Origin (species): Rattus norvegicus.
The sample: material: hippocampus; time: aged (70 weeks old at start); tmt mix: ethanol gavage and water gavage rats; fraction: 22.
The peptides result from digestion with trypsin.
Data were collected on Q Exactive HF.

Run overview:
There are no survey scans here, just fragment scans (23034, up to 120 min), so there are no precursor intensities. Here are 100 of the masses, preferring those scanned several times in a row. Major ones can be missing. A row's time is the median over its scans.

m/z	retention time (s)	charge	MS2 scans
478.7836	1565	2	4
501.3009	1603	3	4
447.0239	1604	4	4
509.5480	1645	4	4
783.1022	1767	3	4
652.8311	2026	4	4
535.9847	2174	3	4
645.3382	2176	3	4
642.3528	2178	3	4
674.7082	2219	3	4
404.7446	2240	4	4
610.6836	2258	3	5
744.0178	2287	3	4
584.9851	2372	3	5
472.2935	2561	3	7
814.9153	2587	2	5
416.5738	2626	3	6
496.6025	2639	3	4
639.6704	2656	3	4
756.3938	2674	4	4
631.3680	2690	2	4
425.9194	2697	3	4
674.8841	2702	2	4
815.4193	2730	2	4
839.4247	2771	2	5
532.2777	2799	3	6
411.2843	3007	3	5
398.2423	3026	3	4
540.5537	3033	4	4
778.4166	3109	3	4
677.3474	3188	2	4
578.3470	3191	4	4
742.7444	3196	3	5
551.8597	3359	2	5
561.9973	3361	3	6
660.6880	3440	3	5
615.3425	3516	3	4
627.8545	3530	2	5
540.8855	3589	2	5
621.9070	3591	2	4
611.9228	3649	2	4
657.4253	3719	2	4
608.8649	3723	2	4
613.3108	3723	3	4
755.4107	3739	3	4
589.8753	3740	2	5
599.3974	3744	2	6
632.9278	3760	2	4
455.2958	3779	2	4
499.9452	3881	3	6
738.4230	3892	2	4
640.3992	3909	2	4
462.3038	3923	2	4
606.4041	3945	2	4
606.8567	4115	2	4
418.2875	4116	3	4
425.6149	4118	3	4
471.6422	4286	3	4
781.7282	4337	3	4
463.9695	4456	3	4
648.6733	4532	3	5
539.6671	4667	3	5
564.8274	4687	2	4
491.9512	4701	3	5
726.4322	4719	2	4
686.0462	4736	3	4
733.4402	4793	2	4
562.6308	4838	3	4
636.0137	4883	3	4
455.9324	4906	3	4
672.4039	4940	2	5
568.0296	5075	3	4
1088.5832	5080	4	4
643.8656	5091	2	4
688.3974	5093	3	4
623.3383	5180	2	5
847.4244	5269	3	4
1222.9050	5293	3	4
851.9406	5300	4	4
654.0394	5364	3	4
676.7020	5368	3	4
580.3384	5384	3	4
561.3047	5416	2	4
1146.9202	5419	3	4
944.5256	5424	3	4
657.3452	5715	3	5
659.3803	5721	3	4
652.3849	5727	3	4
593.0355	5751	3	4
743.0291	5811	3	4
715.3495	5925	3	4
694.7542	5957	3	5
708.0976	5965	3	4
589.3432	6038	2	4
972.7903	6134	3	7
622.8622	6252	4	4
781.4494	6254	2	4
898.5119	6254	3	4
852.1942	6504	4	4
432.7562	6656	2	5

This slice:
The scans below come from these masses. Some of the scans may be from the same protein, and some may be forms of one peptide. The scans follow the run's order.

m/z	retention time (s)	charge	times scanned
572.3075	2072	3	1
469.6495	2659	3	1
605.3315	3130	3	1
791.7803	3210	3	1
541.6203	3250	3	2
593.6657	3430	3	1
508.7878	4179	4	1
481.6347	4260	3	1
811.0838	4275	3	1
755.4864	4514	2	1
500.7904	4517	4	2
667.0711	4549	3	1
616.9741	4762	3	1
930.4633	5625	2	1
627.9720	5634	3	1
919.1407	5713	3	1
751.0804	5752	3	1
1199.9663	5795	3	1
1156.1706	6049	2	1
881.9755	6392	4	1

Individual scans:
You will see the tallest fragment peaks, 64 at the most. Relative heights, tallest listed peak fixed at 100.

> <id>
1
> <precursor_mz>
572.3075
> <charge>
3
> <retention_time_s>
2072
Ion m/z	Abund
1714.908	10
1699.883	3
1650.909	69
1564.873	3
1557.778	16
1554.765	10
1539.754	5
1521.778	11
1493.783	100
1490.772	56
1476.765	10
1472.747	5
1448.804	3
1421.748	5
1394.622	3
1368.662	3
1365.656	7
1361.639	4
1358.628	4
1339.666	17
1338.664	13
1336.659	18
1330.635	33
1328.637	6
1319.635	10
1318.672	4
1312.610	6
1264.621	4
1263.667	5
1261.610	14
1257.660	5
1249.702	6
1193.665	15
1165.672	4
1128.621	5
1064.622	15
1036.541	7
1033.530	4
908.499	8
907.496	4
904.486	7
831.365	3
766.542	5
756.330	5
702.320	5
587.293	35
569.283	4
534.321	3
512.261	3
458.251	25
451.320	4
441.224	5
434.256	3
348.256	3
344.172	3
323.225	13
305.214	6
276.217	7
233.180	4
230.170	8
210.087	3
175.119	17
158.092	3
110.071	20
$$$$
Fragment annotation: 175.119 = y1 +R, 458.251 = y3 +PW, 587.293 = y4 +E, 702.320 = y5 +D, 831.365 = y6 +E, 1263.667 = y7 +K(tmtpro), 1128.621 = b4, 1257.660 = b5 +E, 158.092 = y1-NH3, 344.172 = y2-NH3, 441.224 = y3-NH3, 569.283 = y4-H2O, 1064.622 = b4-CH4SO, 1193.665 = b5-CH4SO, 1714.908 = precursor, 305.214 = intact tag
Shortlist:
1. (tmtpro)-M(ox)K(tmtpro)EDEPWR: near certain
From: Solute carrier family 12 member 2 (Slc12a2, E9PTX9)

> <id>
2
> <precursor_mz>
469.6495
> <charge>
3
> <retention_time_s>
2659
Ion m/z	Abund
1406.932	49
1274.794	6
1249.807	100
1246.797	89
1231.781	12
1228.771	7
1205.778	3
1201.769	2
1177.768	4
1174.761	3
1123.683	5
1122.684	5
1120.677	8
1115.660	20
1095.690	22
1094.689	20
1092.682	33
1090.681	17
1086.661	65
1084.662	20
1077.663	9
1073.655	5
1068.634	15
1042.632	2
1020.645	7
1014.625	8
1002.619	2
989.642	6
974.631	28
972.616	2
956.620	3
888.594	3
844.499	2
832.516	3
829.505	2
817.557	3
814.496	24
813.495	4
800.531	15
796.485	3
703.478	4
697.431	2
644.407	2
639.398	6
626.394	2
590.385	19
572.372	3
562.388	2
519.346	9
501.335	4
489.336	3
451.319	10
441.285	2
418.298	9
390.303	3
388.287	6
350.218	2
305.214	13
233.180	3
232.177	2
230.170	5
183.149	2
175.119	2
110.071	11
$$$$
Fragment annotation: 451.319 = y1 +K(tmtpro), 817.557 = y4 +PLR, 888.594 = y5 +A, 989.642 = y6 +T, 418.298 = b1 +(tmtpro)-L, 519.346 = b2 +T, 590.385 = b3 +A, 956.620 = b6 +PLR, 703.478 = y3-NH3, 972.616 = y6-NH3, 501.335 = b2-H2O, 572.372 = b3-H2O, 390.303 = a1, 562.388 = a3, 1406.932 = precursor, 305.214 = intact tag
Shortlist:
1. (tmtpro)-LTAPLRK(tmtpro): very likely
From: Protein TANC2 (Tanc2, A0A8L2R2A4)

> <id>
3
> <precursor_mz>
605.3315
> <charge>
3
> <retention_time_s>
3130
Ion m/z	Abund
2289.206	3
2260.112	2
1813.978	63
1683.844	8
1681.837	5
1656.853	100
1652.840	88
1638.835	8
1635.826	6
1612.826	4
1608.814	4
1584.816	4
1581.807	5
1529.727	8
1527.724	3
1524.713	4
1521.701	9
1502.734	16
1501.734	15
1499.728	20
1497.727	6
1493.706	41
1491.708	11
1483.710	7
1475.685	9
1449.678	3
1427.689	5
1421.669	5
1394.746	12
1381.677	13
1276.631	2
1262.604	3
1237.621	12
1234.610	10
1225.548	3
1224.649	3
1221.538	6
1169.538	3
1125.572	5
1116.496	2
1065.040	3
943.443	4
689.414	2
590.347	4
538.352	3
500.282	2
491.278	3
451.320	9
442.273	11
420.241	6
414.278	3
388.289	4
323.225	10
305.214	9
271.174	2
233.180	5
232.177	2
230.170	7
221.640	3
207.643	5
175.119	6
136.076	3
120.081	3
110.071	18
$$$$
Fragment annotation: 451.320 = y1 +K(tmtpro), 538.352 = y2 +S, 1125.572 = y7, 1224.649 = y8 +V, 1394.746 = y10 +AV, 420.241 = b1 +(tmtpro)-D, 491.278 = b2 +A, 590.347 = b3 +V, 689.414 = b4 +V, 1276.631 = b9, 1813.978 = precursor, 136.076 = Imm-Y, 305.214 = intact tag
Shortlist:
1. (tmtpro)-DAVVTYTAESK(tmtpro) with a sodium ion in place of a proton (+21.982 Da); the site is not settled: toss-up
From: Solute carrier family 12 member 2 (Slc12a2, E9PTX9), if the peptide is right

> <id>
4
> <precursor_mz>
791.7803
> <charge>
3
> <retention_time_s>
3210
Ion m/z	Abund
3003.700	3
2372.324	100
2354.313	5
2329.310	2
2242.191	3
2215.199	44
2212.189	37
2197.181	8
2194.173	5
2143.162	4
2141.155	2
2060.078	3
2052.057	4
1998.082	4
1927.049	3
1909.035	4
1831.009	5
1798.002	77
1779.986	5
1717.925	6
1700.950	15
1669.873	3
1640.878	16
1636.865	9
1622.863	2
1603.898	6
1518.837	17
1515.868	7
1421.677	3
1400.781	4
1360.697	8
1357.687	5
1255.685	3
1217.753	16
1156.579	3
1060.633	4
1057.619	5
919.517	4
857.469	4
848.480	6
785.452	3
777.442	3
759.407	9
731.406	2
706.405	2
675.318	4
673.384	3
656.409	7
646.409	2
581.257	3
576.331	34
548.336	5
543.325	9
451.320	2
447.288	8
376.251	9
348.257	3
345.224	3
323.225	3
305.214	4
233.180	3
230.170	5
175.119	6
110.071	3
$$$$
Fragment annotation: 175.119 = y1 +R, 543.325 = y5, 656.409 = y6 +L, 785.452 = y7 +E, 1217.753 = y8 +K(tmtpro), 1603.898 = y12, 1700.950 = y13 +P, 1798.002 = y14 +P, 1927.049 = y15 +E, 1998.082 = y16 +A, 376.251 = b1 +(tmtpro)-A, 447.288 = b2 +A, 576.331 = b3 +E, 673.384 = b4 +P, 857.469 = b6 +PS, 1156.579 = b9 +PSD, 1717.925 = b11 +K(tmtpro)E, 1831.009 = b12 +L, 1779.986 = y14-H2O, 1909.035 = y15-H2O, 348.257 = a1, 548.336 = a3, 581.257 = PPSPSD internal, 305.214 = intact tag
Shortlist:
1. (tmtpro)-AAEPPSPSDK(tmtpro)ELPLASR: near certain
From: ATP-dependent RNA helicase SUPV3L1, mitochondrial (Supv3l1, Q5EBA1)

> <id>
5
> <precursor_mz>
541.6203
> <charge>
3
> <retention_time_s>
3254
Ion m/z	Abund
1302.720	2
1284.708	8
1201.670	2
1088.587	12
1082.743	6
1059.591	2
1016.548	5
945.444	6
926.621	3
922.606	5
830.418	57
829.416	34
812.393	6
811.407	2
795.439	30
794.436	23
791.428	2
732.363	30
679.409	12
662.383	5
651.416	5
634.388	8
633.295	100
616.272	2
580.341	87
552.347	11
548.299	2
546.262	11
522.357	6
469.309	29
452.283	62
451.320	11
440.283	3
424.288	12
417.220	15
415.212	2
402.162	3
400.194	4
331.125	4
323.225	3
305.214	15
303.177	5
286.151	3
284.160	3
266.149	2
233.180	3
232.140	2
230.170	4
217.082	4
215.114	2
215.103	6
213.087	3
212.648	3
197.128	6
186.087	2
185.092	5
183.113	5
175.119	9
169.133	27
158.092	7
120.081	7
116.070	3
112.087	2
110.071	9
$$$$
Fragment annotation: 175.119 = y1 +R, 232.140 = y2 +G, 303.177 = y3 +A, 417.220 = y4 +N, 546.262 = y5 +E, 633.295 = y6 +S, 732.363 = y7 +V, 829.416 = y8 +P, 415.212 = y8 2+, 452.283 = b1 +(tmtpro)-F, 580.341 = b2 +Q, 679.409 = b3 +V, 794.436 = b4 +D, 158.092 = y1-NH3, 215.114 = y2-NH3, 286.151 = y3-NH3, 400.194 = y4-NH3, 616.272 = y6-NH3, 811.407 = y8-H2O, 812.393 = y8-NH3, 662.383 = b3-NH3, 424.288 = a1, 552.347 = a2, 651.416 = a3, 169.133 = PV-CO internal, 185.092 = DP-CO internal, 186.087 = NA internal, 197.128 = PV internal, 213.087 = DP internal, 215.103 = VD internal, 217.082 = SE internal, 266.149 = PVS-H2O internal, 284.160 = PVS internal, 331.125 = SEN internal, 402.162 = SENA internal, 112.087 = Imm-R-NH3, 120.081 = Imm-F, 305.214 = intact tag
Shortlist:
1. (tmtpro)-FQVDPVSENAGR: near certain
From: Solute carrier family 12 member 2 (Slc12a2, E9PTX9)

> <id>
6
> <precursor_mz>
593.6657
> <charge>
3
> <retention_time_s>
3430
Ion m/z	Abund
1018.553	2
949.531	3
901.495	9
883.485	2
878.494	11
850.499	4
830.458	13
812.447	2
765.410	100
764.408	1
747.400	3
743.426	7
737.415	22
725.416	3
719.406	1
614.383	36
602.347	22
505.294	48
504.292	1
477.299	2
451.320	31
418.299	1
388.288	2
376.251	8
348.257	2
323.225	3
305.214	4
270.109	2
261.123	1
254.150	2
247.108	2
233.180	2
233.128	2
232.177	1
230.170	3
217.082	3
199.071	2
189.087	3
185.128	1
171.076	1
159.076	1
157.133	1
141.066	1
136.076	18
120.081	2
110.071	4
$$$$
Fragment annotation: 451.320 = y1 +K(tmtpro), 614.383 = y2 +Y, 743.426 = y3 +E, 830.458 = y4 +S, 901.495 = y5 +A, 376.251 = b1 +(tmtpro)-A, 505.294 = b2 +E, 602.347 = b3 +P, 765.410 = b4 +Y, 878.494 = b5 +I, 949.531 = b6 +A, 725.416 = y3-H2O, 812.447 = y4-H2O, 883.485 = y5-H2O, 747.400 = b4-H2O, 1018.553 = b7-H2O, 348.257 = a1, 477.299 = a2, 737.415 = a4, 850.499 = a5, 141.066 = AS-H2O internal, 157.133 = IA-CO internal, 159.076 = AS internal, 185.128 = IA internal, 189.087 = SE-CO internal, 199.071 = SE-H2O internal, 217.082 = SE internal, 233.128 = PY-CO internal, 261.123 = PY internal, 136.076 = Imm-Y, 305.214 = intact tag
Shortlist:
1. (tmtpro)-AEPYIASEYK(tmtpro): near certain
From: Dedicator of cytokinesis 9 (Dock9, F1LSM8)

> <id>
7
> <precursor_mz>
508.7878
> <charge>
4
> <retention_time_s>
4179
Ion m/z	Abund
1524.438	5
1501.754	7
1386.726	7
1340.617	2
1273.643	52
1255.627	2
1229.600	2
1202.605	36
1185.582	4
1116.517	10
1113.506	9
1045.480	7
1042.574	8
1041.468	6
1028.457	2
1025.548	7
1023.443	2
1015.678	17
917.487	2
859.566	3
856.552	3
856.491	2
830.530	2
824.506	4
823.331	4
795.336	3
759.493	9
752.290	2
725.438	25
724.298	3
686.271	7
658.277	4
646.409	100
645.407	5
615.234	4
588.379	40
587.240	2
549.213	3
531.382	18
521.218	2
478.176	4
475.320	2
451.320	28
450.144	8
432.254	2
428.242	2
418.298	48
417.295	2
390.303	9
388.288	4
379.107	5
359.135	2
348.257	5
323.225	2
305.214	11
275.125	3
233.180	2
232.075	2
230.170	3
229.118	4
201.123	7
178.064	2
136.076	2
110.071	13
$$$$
Fragment annotation: 451.320 = y1 +K(tmtpro), 588.379 = y2 +H, 725.438 = y3 +H, 824.506 = y4 +V, 1042.574 = y5 +W(diox), 1202.605 = y6 +C(cam), 1273.643 = y7 +A, 1386.726 = y8 +I, 1501.754 = y9 +D, 418.298 = b1 +(tmtpro)-L, 531.382 = b2 +L, 646.409 = b3 +D, 759.493 = b4 +I, 830.530 = b5 +A, 1025.548 = y5-NH3, 1185.582 = y6-NH3, 390.303 = a1, 201.123 = LD-CO internal, 229.118 = LD internal, 232.075 = AC(cam) internal, 275.125 = HH internal, 379.107 = C(cam)W(diox) internal, 450.144 = AC(cam)W(diox) internal, 478.176 = C(cam)W(diox)V internal, 549.213 = AC(cam)W(diox)V internal, 615.234 = C(cam)W(diox)VH internal, 110.071 = Imm-H, 305.214 = intact tag
Shortlist:
1. (tmtpro)-LLDIAC(cam)W(diox)VHHK(tmtpro): very likely
From: Cathepsin D (Ctsd, A6HY44)

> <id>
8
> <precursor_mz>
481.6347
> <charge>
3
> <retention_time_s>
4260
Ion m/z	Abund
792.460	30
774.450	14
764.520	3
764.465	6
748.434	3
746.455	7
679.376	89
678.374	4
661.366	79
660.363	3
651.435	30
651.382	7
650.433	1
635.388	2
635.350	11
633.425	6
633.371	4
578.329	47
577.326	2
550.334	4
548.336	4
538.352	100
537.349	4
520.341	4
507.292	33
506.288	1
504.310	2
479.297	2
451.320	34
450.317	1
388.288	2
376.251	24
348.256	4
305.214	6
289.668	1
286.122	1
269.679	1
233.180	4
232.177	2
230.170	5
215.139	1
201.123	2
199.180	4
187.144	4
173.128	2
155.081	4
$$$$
Fragment annotation: 451.320 = y1 +K(tmtpro), 538.352 = y2 +S, 269.679 = y2 2+, 651.435 = y3 +L, 764.520 = y4 +L, 376.251 = b1 +(tmtpro)-A, 507.292 = b2 +M, 578.329 = b3 +A, 679.376 = b4 +T, 792.460 = b5 +L, 520.341 = y2-H2O, 633.425 = y3-H2O, 661.366 = b4-H2O, 774.450 = b5-H2O, 348.256 = a1, 479.297 = a2, 550.334 = a3, 651.382 = a4, 764.465 = a5, 173.128 = LS-CO internal, 187.144 = TL-CO internal, 201.123 = LS internal, 215.139 = TL internal, 305.214 = intact tag
Shortlist:
1. (tmtpro)-AMATLLSK(tmtpro): near certain
From: Solute carrier family 12 member 2 (Slc12a2, E9PTX9)

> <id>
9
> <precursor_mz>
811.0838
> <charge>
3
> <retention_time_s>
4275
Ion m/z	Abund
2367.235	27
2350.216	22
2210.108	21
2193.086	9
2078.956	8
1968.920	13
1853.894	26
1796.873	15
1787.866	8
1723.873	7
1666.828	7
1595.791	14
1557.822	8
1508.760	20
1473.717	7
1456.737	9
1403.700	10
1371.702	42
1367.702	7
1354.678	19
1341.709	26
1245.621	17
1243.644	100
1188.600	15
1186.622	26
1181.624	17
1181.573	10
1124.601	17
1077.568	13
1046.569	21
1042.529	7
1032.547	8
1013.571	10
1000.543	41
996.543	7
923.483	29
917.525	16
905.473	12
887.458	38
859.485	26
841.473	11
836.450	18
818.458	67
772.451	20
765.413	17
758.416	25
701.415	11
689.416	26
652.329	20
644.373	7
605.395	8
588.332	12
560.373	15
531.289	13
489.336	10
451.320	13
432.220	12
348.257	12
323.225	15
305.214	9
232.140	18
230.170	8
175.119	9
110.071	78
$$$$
Fragment annotation: 175.119 = y1 +R, 232.140 = y2 +G, 432.220 = y4 +AE, 531.289 = y5 +V, 644.373 = y6 +I, 758.416 = y7 +N, 887.458 = y8 +E, 1000.543 = y9 +L, 1186.622 = y10 +W, 1243.644 = y11 +G, 1371.702 = y12 +Q, 1508.760 = y13 +H, 1595.791 = y14 +S, 1666.828 = y15 +A, 652.329 = b3 +(tmtpro)-M(ox)AE, 765.413 = b4 +L, 836.450 = b5 +A, 923.483 = b6 +S, 1188.600 = b8 +HQ, 1245.621 = b9 +G, 1787.866 = b13, 1354.678 = y12-NH3, 588.332 = b3-CH4SO, 701.415 = b4-CH4SO, 772.451 = b5-CH4SO, 859.485 = b6-CH4SO, 905.473 = b6-H2O, 996.543 = b7-CH4SO, 1042.529 = b7-H2O, 1124.601 = b8-CH4SO, 1181.624 = b9-CH4SO, 1367.702 = b10-CH4SO, 1723.873 = b13-CH4SO, 110.071 = Imm-H, 305.214 = intact tag
Shortlist:
1. (tmtpro)-M(ox)AELASHQGWLENIVAEGR: near certain
From: Spectrin beta chain (LOC314251, A6HCB4)

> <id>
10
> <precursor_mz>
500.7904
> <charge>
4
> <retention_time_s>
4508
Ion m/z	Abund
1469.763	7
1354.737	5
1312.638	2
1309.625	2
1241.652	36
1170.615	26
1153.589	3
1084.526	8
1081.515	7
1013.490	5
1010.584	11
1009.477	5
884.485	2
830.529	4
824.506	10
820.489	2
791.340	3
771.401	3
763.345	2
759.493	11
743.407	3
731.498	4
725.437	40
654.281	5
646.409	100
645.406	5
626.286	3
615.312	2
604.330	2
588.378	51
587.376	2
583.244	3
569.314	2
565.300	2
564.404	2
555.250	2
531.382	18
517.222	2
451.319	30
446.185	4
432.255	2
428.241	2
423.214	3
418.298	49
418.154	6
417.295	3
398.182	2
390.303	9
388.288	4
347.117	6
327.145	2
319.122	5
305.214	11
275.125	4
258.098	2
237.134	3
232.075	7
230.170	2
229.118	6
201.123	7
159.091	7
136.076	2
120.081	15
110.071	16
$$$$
Against scan 7, the neutral mass is about 31.99 Da lighter. Recurring here: that scan's b2, b3, b4, b5, y1, y2, y3 and y4. Moved by the same mass: that scan's y5 to 1010.584, y6 to 1170.615, y7 to 1241.652, y8 to 1354.737, y9 to 1469.763.
Fragment annotation: 451.319 = y1 +K(tmtpro), 588.378 = y2 +H, 725.437 = y3 +H, 824.506 = y4 +V, 1010.584 = y5 +W, 1170.615 = y6 +C(cam), 1241.652 = y7 +A, 1354.737 = y8 +I, 1469.763 = y9 +D, 418.298 = b1 +(tmtpro)-L, 531.382 = b2 +L, 646.409 = b3 +D, 759.493 = b4 +I, 830.529 = b5 +A, 1153.589 = y6-NH3, 390.303 = a1, 731.498 = a4, 201.123 = LD-CO internal, 229.118 = LD internal, 232.075 = AC(cam) internal, 237.134 = VH internal, 275.125 = HH internal, 319.122 = C(cam)W-CO internal, 347.117 = C(cam)W internal, 418.154 = AC(cam)W internal, 423.214 = WVH internal, 446.185 = C(cam)WV internal, 517.222 = AC(cam)WV internal, 583.244 = C(cam)WVH internal, 110.071 = Imm-H, 159.091 = Imm-W, 305.214 = intact tag
Shortlist:
1. (tmtpro)-LLDIAC(cam)WVHHK(tmtpro): near certain
From: Cathepsin D (Ctsd, A6HY44)

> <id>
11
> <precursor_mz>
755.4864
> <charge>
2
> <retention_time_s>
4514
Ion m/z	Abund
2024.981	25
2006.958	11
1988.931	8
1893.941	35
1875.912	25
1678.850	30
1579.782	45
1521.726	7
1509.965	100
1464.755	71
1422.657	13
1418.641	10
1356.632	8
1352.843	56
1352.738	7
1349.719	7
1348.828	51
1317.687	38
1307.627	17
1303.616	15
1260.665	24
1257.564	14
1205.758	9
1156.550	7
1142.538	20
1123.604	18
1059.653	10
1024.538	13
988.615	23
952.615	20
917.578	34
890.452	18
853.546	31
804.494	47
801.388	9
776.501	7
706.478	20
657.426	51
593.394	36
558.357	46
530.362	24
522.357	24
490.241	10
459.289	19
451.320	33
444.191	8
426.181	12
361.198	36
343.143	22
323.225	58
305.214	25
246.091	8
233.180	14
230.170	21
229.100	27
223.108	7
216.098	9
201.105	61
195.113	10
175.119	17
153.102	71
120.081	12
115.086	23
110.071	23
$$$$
Fragment annotation: 451.320 = y1 +K(tmtpro), 522.357 = y2 +A, 593.394 = y3 +A, 706.478 = y4 +I, 853.546 = y5 +F, 952.615 = y6 +V, 459.289 = b2 +(tmtpro)-PG, 558.357 = b3 +V, 657.426 = b4 +V, 804.494 = b5 +F, 917.578 = b6 +I, 988.615 = b7 +A, 1059.653 = b8 +A, 530.362 = a3, 776.501 = a5, 1509.965 = precursor, 120.081 = Imm-F, 305.214 = intact tag
Shortlist:
1. (tmtpro)-PGVVFIAAK(tmtpro): near certain
From: Cathepsin D (Ctsd, A6HY44)

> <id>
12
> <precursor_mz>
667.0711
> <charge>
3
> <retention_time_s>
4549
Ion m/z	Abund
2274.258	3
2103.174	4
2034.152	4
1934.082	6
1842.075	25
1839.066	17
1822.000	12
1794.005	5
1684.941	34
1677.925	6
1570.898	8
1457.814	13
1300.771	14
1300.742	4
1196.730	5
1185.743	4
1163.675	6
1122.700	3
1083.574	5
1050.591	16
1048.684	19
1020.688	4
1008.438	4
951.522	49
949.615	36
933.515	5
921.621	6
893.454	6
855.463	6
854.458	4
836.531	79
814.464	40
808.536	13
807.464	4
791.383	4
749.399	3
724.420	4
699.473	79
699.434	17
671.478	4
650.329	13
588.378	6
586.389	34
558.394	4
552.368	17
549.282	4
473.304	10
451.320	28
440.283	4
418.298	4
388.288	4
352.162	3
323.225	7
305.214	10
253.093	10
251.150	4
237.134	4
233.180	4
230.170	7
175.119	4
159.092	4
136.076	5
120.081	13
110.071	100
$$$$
Fragment annotation: 451.320 = y1 +K(tmtpro), 552.368 = y2 +T, 699.434 = y3 +F, 814.464 = y4 +D, 951.522 = y5 +H, 1050.591 = y6 +V, 1163.675 = y7 +L, 1300.742 = y8 +H, 473.304 = b2 +(tmtpro)-PA, 586.389 = b3 +L, 699.473 = b4 +L, 836.531 = b5 +H, 949.615 = b6 +L, 1048.684 = b7 +V, 1185.743 = b8 +H, 1300.771 = b9 +D, 724.420 = b10 2+ +F, 933.515 = y5-H2O, 558.394 = a3, 671.478 = a4, 808.536 = a5, 921.621 = a6, 1020.688 = a7, 237.134 = VH internal, 251.150 = LH internal, 253.093 = HD internal, 352.162 = VHD internal, 110.071 = Imm-H, 120.081 = Imm-F, 305.214 = intact tag
Shortlist:
1. (tmtpro)-PALLHLVHDFTK(tmtpro): near certain
From: Solute carrier family 12 member 2 (Slc12a2, E9PTX9)

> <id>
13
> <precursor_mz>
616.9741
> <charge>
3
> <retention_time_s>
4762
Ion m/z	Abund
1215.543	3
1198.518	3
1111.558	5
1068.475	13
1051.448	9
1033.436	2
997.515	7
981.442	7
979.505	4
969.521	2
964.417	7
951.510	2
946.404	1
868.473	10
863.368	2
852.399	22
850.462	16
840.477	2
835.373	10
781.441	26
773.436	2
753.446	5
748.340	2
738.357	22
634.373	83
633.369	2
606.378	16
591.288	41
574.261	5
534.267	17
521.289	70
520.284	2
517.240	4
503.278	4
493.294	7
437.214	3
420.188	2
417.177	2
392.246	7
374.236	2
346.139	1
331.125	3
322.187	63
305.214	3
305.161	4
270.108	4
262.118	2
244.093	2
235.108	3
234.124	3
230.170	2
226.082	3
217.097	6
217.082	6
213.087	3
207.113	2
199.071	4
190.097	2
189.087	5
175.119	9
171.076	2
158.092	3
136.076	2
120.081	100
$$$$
Fragment annotation: 175.119 = y1 +R, 322.187 = y2 +F, 437.214 = y3 +D, 534.267 = y4 +P, 591.288 = y5 +G, 738.357 = y6 +F, 852.399 = y7 +N, 981.442 = y8 +E, 1068.475 = y9 +S, 1215.543 = y10 +F, 392.246 = b1 +(tmtpro)-S, 521.289 = b2 +E, 634.373 = b3 +I, 781.441 = b4 +F, 868.473 = b5 +S, 997.515 = b6 +E, 1111.558 = b7 +N, 158.092 = y1-NH3, 305.161 = y2-NH3, 420.188 = y3-NH3, 517.240 = y4-NH3, 574.261 = y5-NH3, 835.373 = y7-NH3, 964.417 = y8-NH3, 1051.448 = y9-NH3, 1198.518 = y10-NH3, 503.278 = b2-H2O, 850.462 = b5-H2O, 979.505 = b6-H2O, 493.294 = a2, 606.378 = a3, 753.446 = a4, 840.477 = a5, 969.521 = a6, 189.087 = SE-CO internal, 199.071 = SE-H2O internal, 207.113 = FS-CO internal, 213.087 = PD internal, 217.082 = SE internal, 217.097 = FS-H2O internal, 226.082 = EN-H2O internal, 234.124 = NF-CO internal, 235.108 = FS internal, 244.093 = EN internal, 262.118 = NF internal, 270.108 = GPD internal, 331.125 = SEN internal, 417.177 = FGPD internal, 120.081 = Imm-F, 305.214 = intact tag
Shortlist:
1. (tmtpro)-SEIFSENFGPDFR: near certain
From: Solute carrier family 12 member 2 (Slc12a2, E9PTX9)

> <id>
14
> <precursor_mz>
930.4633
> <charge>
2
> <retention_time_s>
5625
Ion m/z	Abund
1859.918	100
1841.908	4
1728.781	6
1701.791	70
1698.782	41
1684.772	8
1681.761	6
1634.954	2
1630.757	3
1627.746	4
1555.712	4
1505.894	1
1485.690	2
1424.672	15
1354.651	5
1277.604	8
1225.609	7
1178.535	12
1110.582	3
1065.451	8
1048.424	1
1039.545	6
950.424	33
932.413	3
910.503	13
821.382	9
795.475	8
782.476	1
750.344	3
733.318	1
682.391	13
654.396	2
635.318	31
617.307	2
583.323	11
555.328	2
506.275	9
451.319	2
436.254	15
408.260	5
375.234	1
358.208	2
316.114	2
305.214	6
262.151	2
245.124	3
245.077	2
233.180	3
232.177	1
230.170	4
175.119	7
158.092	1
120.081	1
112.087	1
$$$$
Fragment annotation: 175.119 = y1 +R, 262.151 = y2 +S, 375.234 = y3 +L, 506.275 = y4 +M, 635.318 = y5 +E, 750.344 = y6 +D, 821.382 = y7 +A, 950.424 = y8 +E, 1065.451 = y9 +D, 1178.535 = y10 +L, 1277.604 = y11 +V, 1424.672 = y12 +F, 436.254 = b1 +(tmtpro)-M, 583.323 = b2 +F, 682.391 = b3 +V, 795.475 = b4 +L, 910.503 = b5 +D, 1039.545 = b6 +E, 1110.582 = b7 +A, 1225.609 = b8 +D, 1354.651 = b9 +E, 1485.690 = b10 +M, 158.092 = y1-NH3, 245.124 = y2-NH3, 358.208 = y3-NH3, 617.307 = y5-H2O, 733.318 = y6-NH3, 932.413 = y8-H2O, 1048.424 = y9-NH3, 408.260 = a1, 555.328 = a2, 654.396 = a3, 1859.918 = precursor, 245.077 = DE internal, 316.114 = DEA internal, 112.087 = Imm-R-NH3, 120.081 = Imm-F, 305.214 = intact tag
Shortlist:
1. (tmtpro)-MFVLDEADEMLSR: near certain
From: Eukaryotic initiation factor 4A-II (Eif4a2, Q5RKI1)

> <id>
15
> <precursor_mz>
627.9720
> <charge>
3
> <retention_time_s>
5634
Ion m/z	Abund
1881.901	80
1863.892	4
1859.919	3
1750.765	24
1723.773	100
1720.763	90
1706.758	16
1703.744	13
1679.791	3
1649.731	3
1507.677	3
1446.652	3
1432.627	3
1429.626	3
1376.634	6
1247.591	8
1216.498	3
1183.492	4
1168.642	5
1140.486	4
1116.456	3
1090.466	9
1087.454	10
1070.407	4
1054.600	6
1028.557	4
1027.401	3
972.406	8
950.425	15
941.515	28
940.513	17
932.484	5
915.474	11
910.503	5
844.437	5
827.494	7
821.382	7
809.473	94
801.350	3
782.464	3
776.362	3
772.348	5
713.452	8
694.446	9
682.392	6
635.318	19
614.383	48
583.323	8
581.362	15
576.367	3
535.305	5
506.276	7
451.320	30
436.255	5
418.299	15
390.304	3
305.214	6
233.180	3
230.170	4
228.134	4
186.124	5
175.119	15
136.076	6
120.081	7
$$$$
Compared with scan 14, the neutral mass is about 21.98 Da heavier. The peaks in common include that scan's b1, b2, b3, y1, y4, y5, y7 and y8. Moved by the same mass: scan 14's b5 to 932.484, b8 to 1247.591, b9 to 1376.634, b10 to 1507.677, y12 to 1446.652.
Fragment annotation: 175.119 = y1 +R, 506.276 = y4 +MLS, 635.318 = y5 +E, 821.382 = y7 +AD, 950.425 = y8 +E, 1446.652 = y12, 436.255 = b1 +(tmtpro)-M, 583.323 = b2 +F, 682.392 = b3 +V, 932.484 = b5 +LD(na), 1247.591 = b8 +EAD, 1376.634 = b9 +E, 1507.677 = b10 +M, 1070.407 = y9-NH3, 1183.492 = y10-NH3, 1429.626 = y12-NH3, 1881.901 = precursor, 120.081 = Imm-F, 305.214 = intact tag
Shortlist:
1. (tmtpro)-MFVLDEADEMLSR and a sodium ion in place of a proton (+21.982 Da), position not fixed by the fragments: very likely
From: Eukaryotic initiation factor 4A-II (Eif4a2, Q5RKI1)

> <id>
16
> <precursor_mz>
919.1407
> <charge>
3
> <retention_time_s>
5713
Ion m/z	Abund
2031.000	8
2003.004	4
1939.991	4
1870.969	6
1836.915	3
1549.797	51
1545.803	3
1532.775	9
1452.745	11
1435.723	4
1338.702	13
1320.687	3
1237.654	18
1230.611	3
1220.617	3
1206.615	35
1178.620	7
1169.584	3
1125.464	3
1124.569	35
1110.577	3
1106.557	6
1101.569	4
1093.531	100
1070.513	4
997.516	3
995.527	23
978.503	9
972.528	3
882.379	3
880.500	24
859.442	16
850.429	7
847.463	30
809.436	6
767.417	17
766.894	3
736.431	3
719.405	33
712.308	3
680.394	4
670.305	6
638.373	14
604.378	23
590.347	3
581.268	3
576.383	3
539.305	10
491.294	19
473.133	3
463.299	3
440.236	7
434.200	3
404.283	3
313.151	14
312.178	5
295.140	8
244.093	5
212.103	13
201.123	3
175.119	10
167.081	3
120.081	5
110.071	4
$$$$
Fragment annotation: 175.119 = y1 +R, 312.178 = y2 +H, 440.236 = y3 +Q, 539.305 = y4 +V, 638.373 = y5 +V, 767.417 = y6 +E, 880.500 = y7 +L, 995.527 = y8 +D, 1124.569 = y9 +E, 1237.654 = y10 +L, 1338.702 = y11 +T, 1452.745 = y12 +N, 1549.797 = y13 +P, 491.294 = b1 +(tmtpro)-W, 604.378 = b2 +L, 719.405 = b3 +D, 847.463 = b4 +Q, 978.503 = b5 +M, 1093.531 = b6 +D, 1206.615 = b7 +I, 1106.557 = y9-H2O, 1220.617 = y10-NH3, 1320.687 = y11-H2O, 1435.723 = y12-NH3, 1532.775 = y13-NH3, 766.894 = y13-NH3 2+, 463.299 = a1, 576.383 = a2, 1178.620 = a7, 212.103 = PN internal, 244.093 = DQ internal, 295.140 = PNT-H2O internal, 313.151 = PNT internal, 670.305 = PNTLED internal, 110.071 = Imm-H
Shortlist:
1. (tmtpro)-WLDQMDIPNTLEDLEVVQHR: near certain
From: Spectrin beta chain (LOC314251, A6HCB4)
Likely interfering peptide: (tmtpro)-VFEEM(ox)NVDLQEELPSLWNSR, charge 3, m/z 919.12; its peaks: 680.394 = b3, 809.436 = b4, 859.442 = y7, 972.528 = y8, 1070.513 = b6, 1101.569 = y9, 1169.584 = b7, 1230.611 = y10

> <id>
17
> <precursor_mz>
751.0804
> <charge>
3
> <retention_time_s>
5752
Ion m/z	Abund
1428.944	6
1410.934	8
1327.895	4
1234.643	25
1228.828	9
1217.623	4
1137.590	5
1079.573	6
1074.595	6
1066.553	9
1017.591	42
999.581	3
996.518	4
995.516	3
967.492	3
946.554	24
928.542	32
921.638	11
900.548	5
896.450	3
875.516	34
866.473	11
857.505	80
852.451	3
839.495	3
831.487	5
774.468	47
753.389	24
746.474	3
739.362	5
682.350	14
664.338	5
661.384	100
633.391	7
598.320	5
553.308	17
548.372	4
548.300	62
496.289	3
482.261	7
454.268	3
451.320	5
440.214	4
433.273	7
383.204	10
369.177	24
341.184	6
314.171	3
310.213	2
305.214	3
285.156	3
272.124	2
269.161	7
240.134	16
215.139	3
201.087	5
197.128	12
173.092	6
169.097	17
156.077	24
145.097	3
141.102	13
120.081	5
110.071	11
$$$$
Fragment annotation: 156.077 = y1 +H, 269.161 = y2 +L, 383.204 = y3 +N, 496.289 = y4 +L, 553.308 = y5 +G, 682.350 = y6 +E, 753.389 = y7 +A, 866.473 = y8 +I, 995.516 = y9 +E, 1066.553 = y10 +A, 1137.590 = y11 +A, 1234.643 = y12 +P, 433.273 = b1 +(tmtpro)-Q, 548.300 = b2 +D, 661.384 = b3 +L, 774.468 = b4 +L, 875.516 = b5 +T, 946.554 = b6 +A, 1017.591 = b7 +A, 240.134 = y4-NH3 2+, 664.338 = y6-H2O, 1217.623 = y12-NH3, 857.505 = b5-H2O, 928.542 = b6-H2O, 999.581 = b7-H2O, 633.391 = a3, 746.474 = a4, 141.102 = AP-CO internal, 145.097 = TA-CO internal, 169.097 = AP internal, 173.092 = TA internal, 197.128 = LT-H2O internal, 201.087 = AE internal, 215.139 = LT internal, 272.124 = AAE internal, 285.156 = GLN internal, 314.171 = AEI internal, 341.184 = TAAP internal, 369.177 = PAAE internal, 482.261 = PAAEI internal, 110.071 = Imm-H, 305.214 = intact tag
Shortlist:
1. (tmtpro)-QDLLTAAPAAEIAEGLNLH: near certain
From: ADP-ribosylation factor-like protein 3 (Arl3, P37996)

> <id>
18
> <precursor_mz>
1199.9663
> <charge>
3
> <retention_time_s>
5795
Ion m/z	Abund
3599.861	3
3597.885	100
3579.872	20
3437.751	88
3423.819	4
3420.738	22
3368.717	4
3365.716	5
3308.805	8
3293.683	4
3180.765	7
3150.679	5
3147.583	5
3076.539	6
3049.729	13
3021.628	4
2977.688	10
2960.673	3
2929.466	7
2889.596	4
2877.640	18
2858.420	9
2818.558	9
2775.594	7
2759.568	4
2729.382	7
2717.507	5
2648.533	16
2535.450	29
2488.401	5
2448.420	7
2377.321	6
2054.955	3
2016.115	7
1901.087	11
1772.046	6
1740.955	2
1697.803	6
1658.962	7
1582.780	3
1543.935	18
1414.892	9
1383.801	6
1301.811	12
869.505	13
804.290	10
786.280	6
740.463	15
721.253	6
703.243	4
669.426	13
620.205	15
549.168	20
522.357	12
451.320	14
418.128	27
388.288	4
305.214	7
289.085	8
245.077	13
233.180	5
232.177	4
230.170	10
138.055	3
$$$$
Fragment annotation: 451.320 = y1 +K(tmtpro), 522.357 = y2 +A, 669.426 = y3 +F, 740.463 = y4 +A, 869.505 = y5 +E, 1301.811 = y6 +K(tmtpro), 1414.892 = y7 +L, 1543.935 = y8 +E, 1658.962 = y9 +D, 1772.046 = y10 +L, 1901.087 = y11 +E, 2016.115 = y12 +D, 2448.420 = y13 +K(tmtpro), 2535.450 = y14 +S, 2648.533 = y15 +I, 2877.640 = y17 +TQ, 3049.729 = y19 +AT, 3180.765 = y20 +M, 289.085 = b2 +(ac)-MD, 418.128 = b3 +E, 549.168 = b4 +M, 620.205 = b5 +A, 721.253 = b6 +T, 1582.780 = b11, 1697.803 = b12 +D, 2054.955 = b15 +ELD, 2729.382 = b18 +ELK(tmtpro), 2858.420 = b19 +E, 2929.466 = b20 +A, 3076.539 = b21 +F, 3147.583 = b22 +A, 2759.568 = y16-NH3, 2960.673 = y18-H2O, 703.243 = b6-H2O, 804.290 = b7-H2O, 3597.885 = precursor, 245.077 = DE internal, 305.214 = intact tag
Shortlist:
1. (ac)-MDEMATTQISK(tmtpro)DELDELK(tmtpro)EAFAK(tmtpro): near certain
From: Plastin-3 (Pls3, Q63598)

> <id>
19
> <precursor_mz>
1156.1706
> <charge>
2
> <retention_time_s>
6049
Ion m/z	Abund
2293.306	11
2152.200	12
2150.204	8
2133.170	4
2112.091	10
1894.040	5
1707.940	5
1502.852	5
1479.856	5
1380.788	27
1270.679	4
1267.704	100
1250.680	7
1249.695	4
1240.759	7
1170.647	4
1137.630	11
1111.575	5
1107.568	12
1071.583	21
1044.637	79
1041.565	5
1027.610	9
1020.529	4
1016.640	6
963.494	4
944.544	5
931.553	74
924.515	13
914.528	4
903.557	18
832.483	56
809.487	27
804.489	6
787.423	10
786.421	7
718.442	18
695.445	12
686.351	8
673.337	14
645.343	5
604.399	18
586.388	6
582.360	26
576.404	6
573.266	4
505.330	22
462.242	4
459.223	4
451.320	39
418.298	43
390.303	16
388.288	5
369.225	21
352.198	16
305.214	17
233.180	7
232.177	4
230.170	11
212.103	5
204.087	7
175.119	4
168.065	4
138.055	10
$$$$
Fragment annotation: 451.320 = y1 +K(tmtpro), 582.360 = y2 +M, 695.445 = y3 +L, 809.487 = y4 +N, 924.515 = y5 +D, 1071.583 = y6 +F, 1170.647 = y7 +V, 1267.704 = y8 +P, 1380.788 = y9 +L, 1479.856 = y10 +V, 1707.940 = y12 +NN, 1894.040 = y14 +SV, 418.298 = b1 +(tmtpro)-I, 505.330 = b2 +S, 604.399 = b3 +V, 718.442 = b4 +N, 832.483 = b5 +N, 931.553 = b6 +V, 1044.637 = b7 +L, 1240.759 = b9 +PV, 1502.852 = b11 +FD, 1249.695 = y8-H2O, 1250.680 = y8-NH3, 586.388 = b3-H2O, 914.528 = b6-NH3, 1027.610 = b7-NH3, 390.303 = a1, 576.404 = a3, 804.489 = a5, 903.557 = a6, 1016.640 = a7, 459.223 = PVFD internal, 573.266 = PVFDN internal, 686.351 = PVFDNL internal, 305.214 = intact tag
Shortlist:
1. (tmtpro)-ISVNNVLPVFDNLMK(tmtpro): near certain
From: Cathepsin D (Ctsd, A6HY44)

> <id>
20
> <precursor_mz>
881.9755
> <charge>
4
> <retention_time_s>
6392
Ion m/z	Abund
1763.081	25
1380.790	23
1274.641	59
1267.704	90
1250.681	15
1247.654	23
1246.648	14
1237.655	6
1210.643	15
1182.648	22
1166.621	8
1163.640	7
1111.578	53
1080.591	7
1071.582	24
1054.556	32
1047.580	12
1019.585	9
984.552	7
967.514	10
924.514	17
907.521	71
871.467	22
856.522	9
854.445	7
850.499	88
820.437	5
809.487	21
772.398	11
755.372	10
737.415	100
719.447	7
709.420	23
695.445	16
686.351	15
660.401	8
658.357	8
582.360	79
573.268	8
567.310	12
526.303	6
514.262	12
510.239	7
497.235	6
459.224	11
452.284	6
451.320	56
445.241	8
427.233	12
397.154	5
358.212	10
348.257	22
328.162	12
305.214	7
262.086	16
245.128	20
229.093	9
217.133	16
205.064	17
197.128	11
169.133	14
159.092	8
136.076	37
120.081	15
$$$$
Compared with scan 19, this peptide measures about 1213.55 Da heavier. Recurring here: that scan's y1, y2, y3, y4, y5, y6, y8 and y9.
Fragment annotation: 451.320 = y1 +K(tmtpro), 582.360 = y2 +M, 695.445 = y3 +L, 809.487 = y4 +N, 924.514 = y5 +D, 1071.582 = y6 +F, 1267.704 = y8 +PV, 1380.790 = y9 +L, 452.284 = b1 +(tmtpro)-F, 567.310 = b2 +D, 737.415 = b4 +GI, 850.499 = b5 +L, 907.521 = b6 +G, 1054.556 = b7 +M(ox), 1111.578 = b8 +G, 1274.641 = b9 +Y, 1250.681 = y8-NH3, 1047.580 = b8-CH4SO, 1210.643 = b9-CH4SO, 709.420 = a4, 1246.648 = a9, 169.133 = PV-CO internal, 197.128 = PV internal, 205.064 = GM(ox) internal, 217.133 = PF-CO internal, 229.093 = NN internal, 245.128 = PF internal, 262.086 = GM(ox)G internal, 328.162 = VNN internal, 358.212 = PFI internal, 427.233 = VNNV internal, 445.241 = PFIS internal, 459.224 = PVFD internal, 573.268 = PVFDN internal, 658.357 = PFISVN internal, 686.351 = PVFDNL internal, 120.081 = Imm-F, 136.076 = Imm-Y, 305.214 = intact tag
Shortlist:
1. (tmtpro)-FDGILGM(ox)GYPFISVNNVLPVFDNLMK(tmtpro): near certain
From: Cathepsin D (Ctsd, A6HY44)

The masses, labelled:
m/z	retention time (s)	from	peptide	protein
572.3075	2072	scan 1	(tmtpro)-M(ox)K(tmtpro)EDEPWR	Slc12a2
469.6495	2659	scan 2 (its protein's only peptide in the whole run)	(tmtpro)-LTAPLRK(tmtpro)	Tanc2 (rests on one peptide)
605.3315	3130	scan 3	(tmtpro)-DAVVTYTAESK(tmtpro) with a sodium ion in place of a proton (+21.982 Da) (unlocalised) (only a guess)	Slc12a2, if the peptide is right
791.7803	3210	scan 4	(tmtpro)-AAEPPSPSDK(tmtpro)ELPLASR	Supv3l1
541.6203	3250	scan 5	(tmtpro)-FQVDPVSENAGR	Slc12a2
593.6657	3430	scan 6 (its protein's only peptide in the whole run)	(tmtpro)-AEPYIASEYK(tmtpro)	Dock9 (rests on one peptide)
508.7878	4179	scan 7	(tmtpro)-LLDIAC(cam)W(diox)VHHK(tmtpro)	Ctsd
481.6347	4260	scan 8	(tmtpro)-AMATLLSK(tmtpro)	Slc12a2
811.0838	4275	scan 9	(tmtpro)-M(ox)AELASHQGWLENIVAEGR	Spectrin beta chain (A6HCB4)
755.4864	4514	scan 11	(tmtpro)-PGVVFIAAK(tmtpro)	Ctsd
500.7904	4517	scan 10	(tmtpro)-LLDIAC(cam)WVHHK(tmtpro)	Ctsd
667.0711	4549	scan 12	(tmtpro)-PALLHLVHDFTK(tmtpro)	Slc12a2
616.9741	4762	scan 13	(tmtpro)-SEIFSENFGPDFR	Slc12a2
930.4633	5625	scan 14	(tmtpro)-MFVLDEADEMLSR	Eif4a2
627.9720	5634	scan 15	(tmtpro)-MFVLDEADEMLSR with a sodium ion in place of a proton (+21.982 Da) (unlocalised)	Eif4a2
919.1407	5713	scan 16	(tmtpro)-WLDQMDIPNTLEDLEVVQHR	Spectrin beta chain (A6HCB4)
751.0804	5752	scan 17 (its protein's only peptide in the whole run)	(tmtpro)-QDLLTAAPAAEIAEGLNLH	Arl3 (rests on one peptide)
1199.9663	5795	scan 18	(ac)-MDEMATTQISK(tmtpro)DELDELK(tmtpro)EAFAK(tmtpro)	Pls3
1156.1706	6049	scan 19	(tmtpro)-ISVNNVLPVFDNLMK(tmtpro)	Ctsd
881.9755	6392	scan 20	(tmtpro)-FDGILGM(ox)GYPFISVNNVLPVFDNLMK(tmtpro)	Ctsd

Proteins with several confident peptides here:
- Scans 1, 5, 8, 12 and 13: 5 peptides of Solute carrier family 12 member 2 (Slc12a2, E9PTX9). These scans cover residues 77-88, 461-473, 793-804, 1062-1069 and 1117-1124 of its 1203 residues. Scan 3 may belong here too.
- Scans 7, 10, 11, 19 and 20: 4 peptides of Cathepsin D (Ctsd, A6HY44). These scans cover residues 112-122 and 181-215 of its 407 residues.
- Scans 9 and 16: 2 peptides of Spectrin beta chain (LOC314251, A6HCB4). These scans cover residues 870-889 and 1319-1337 of its 2347 residues.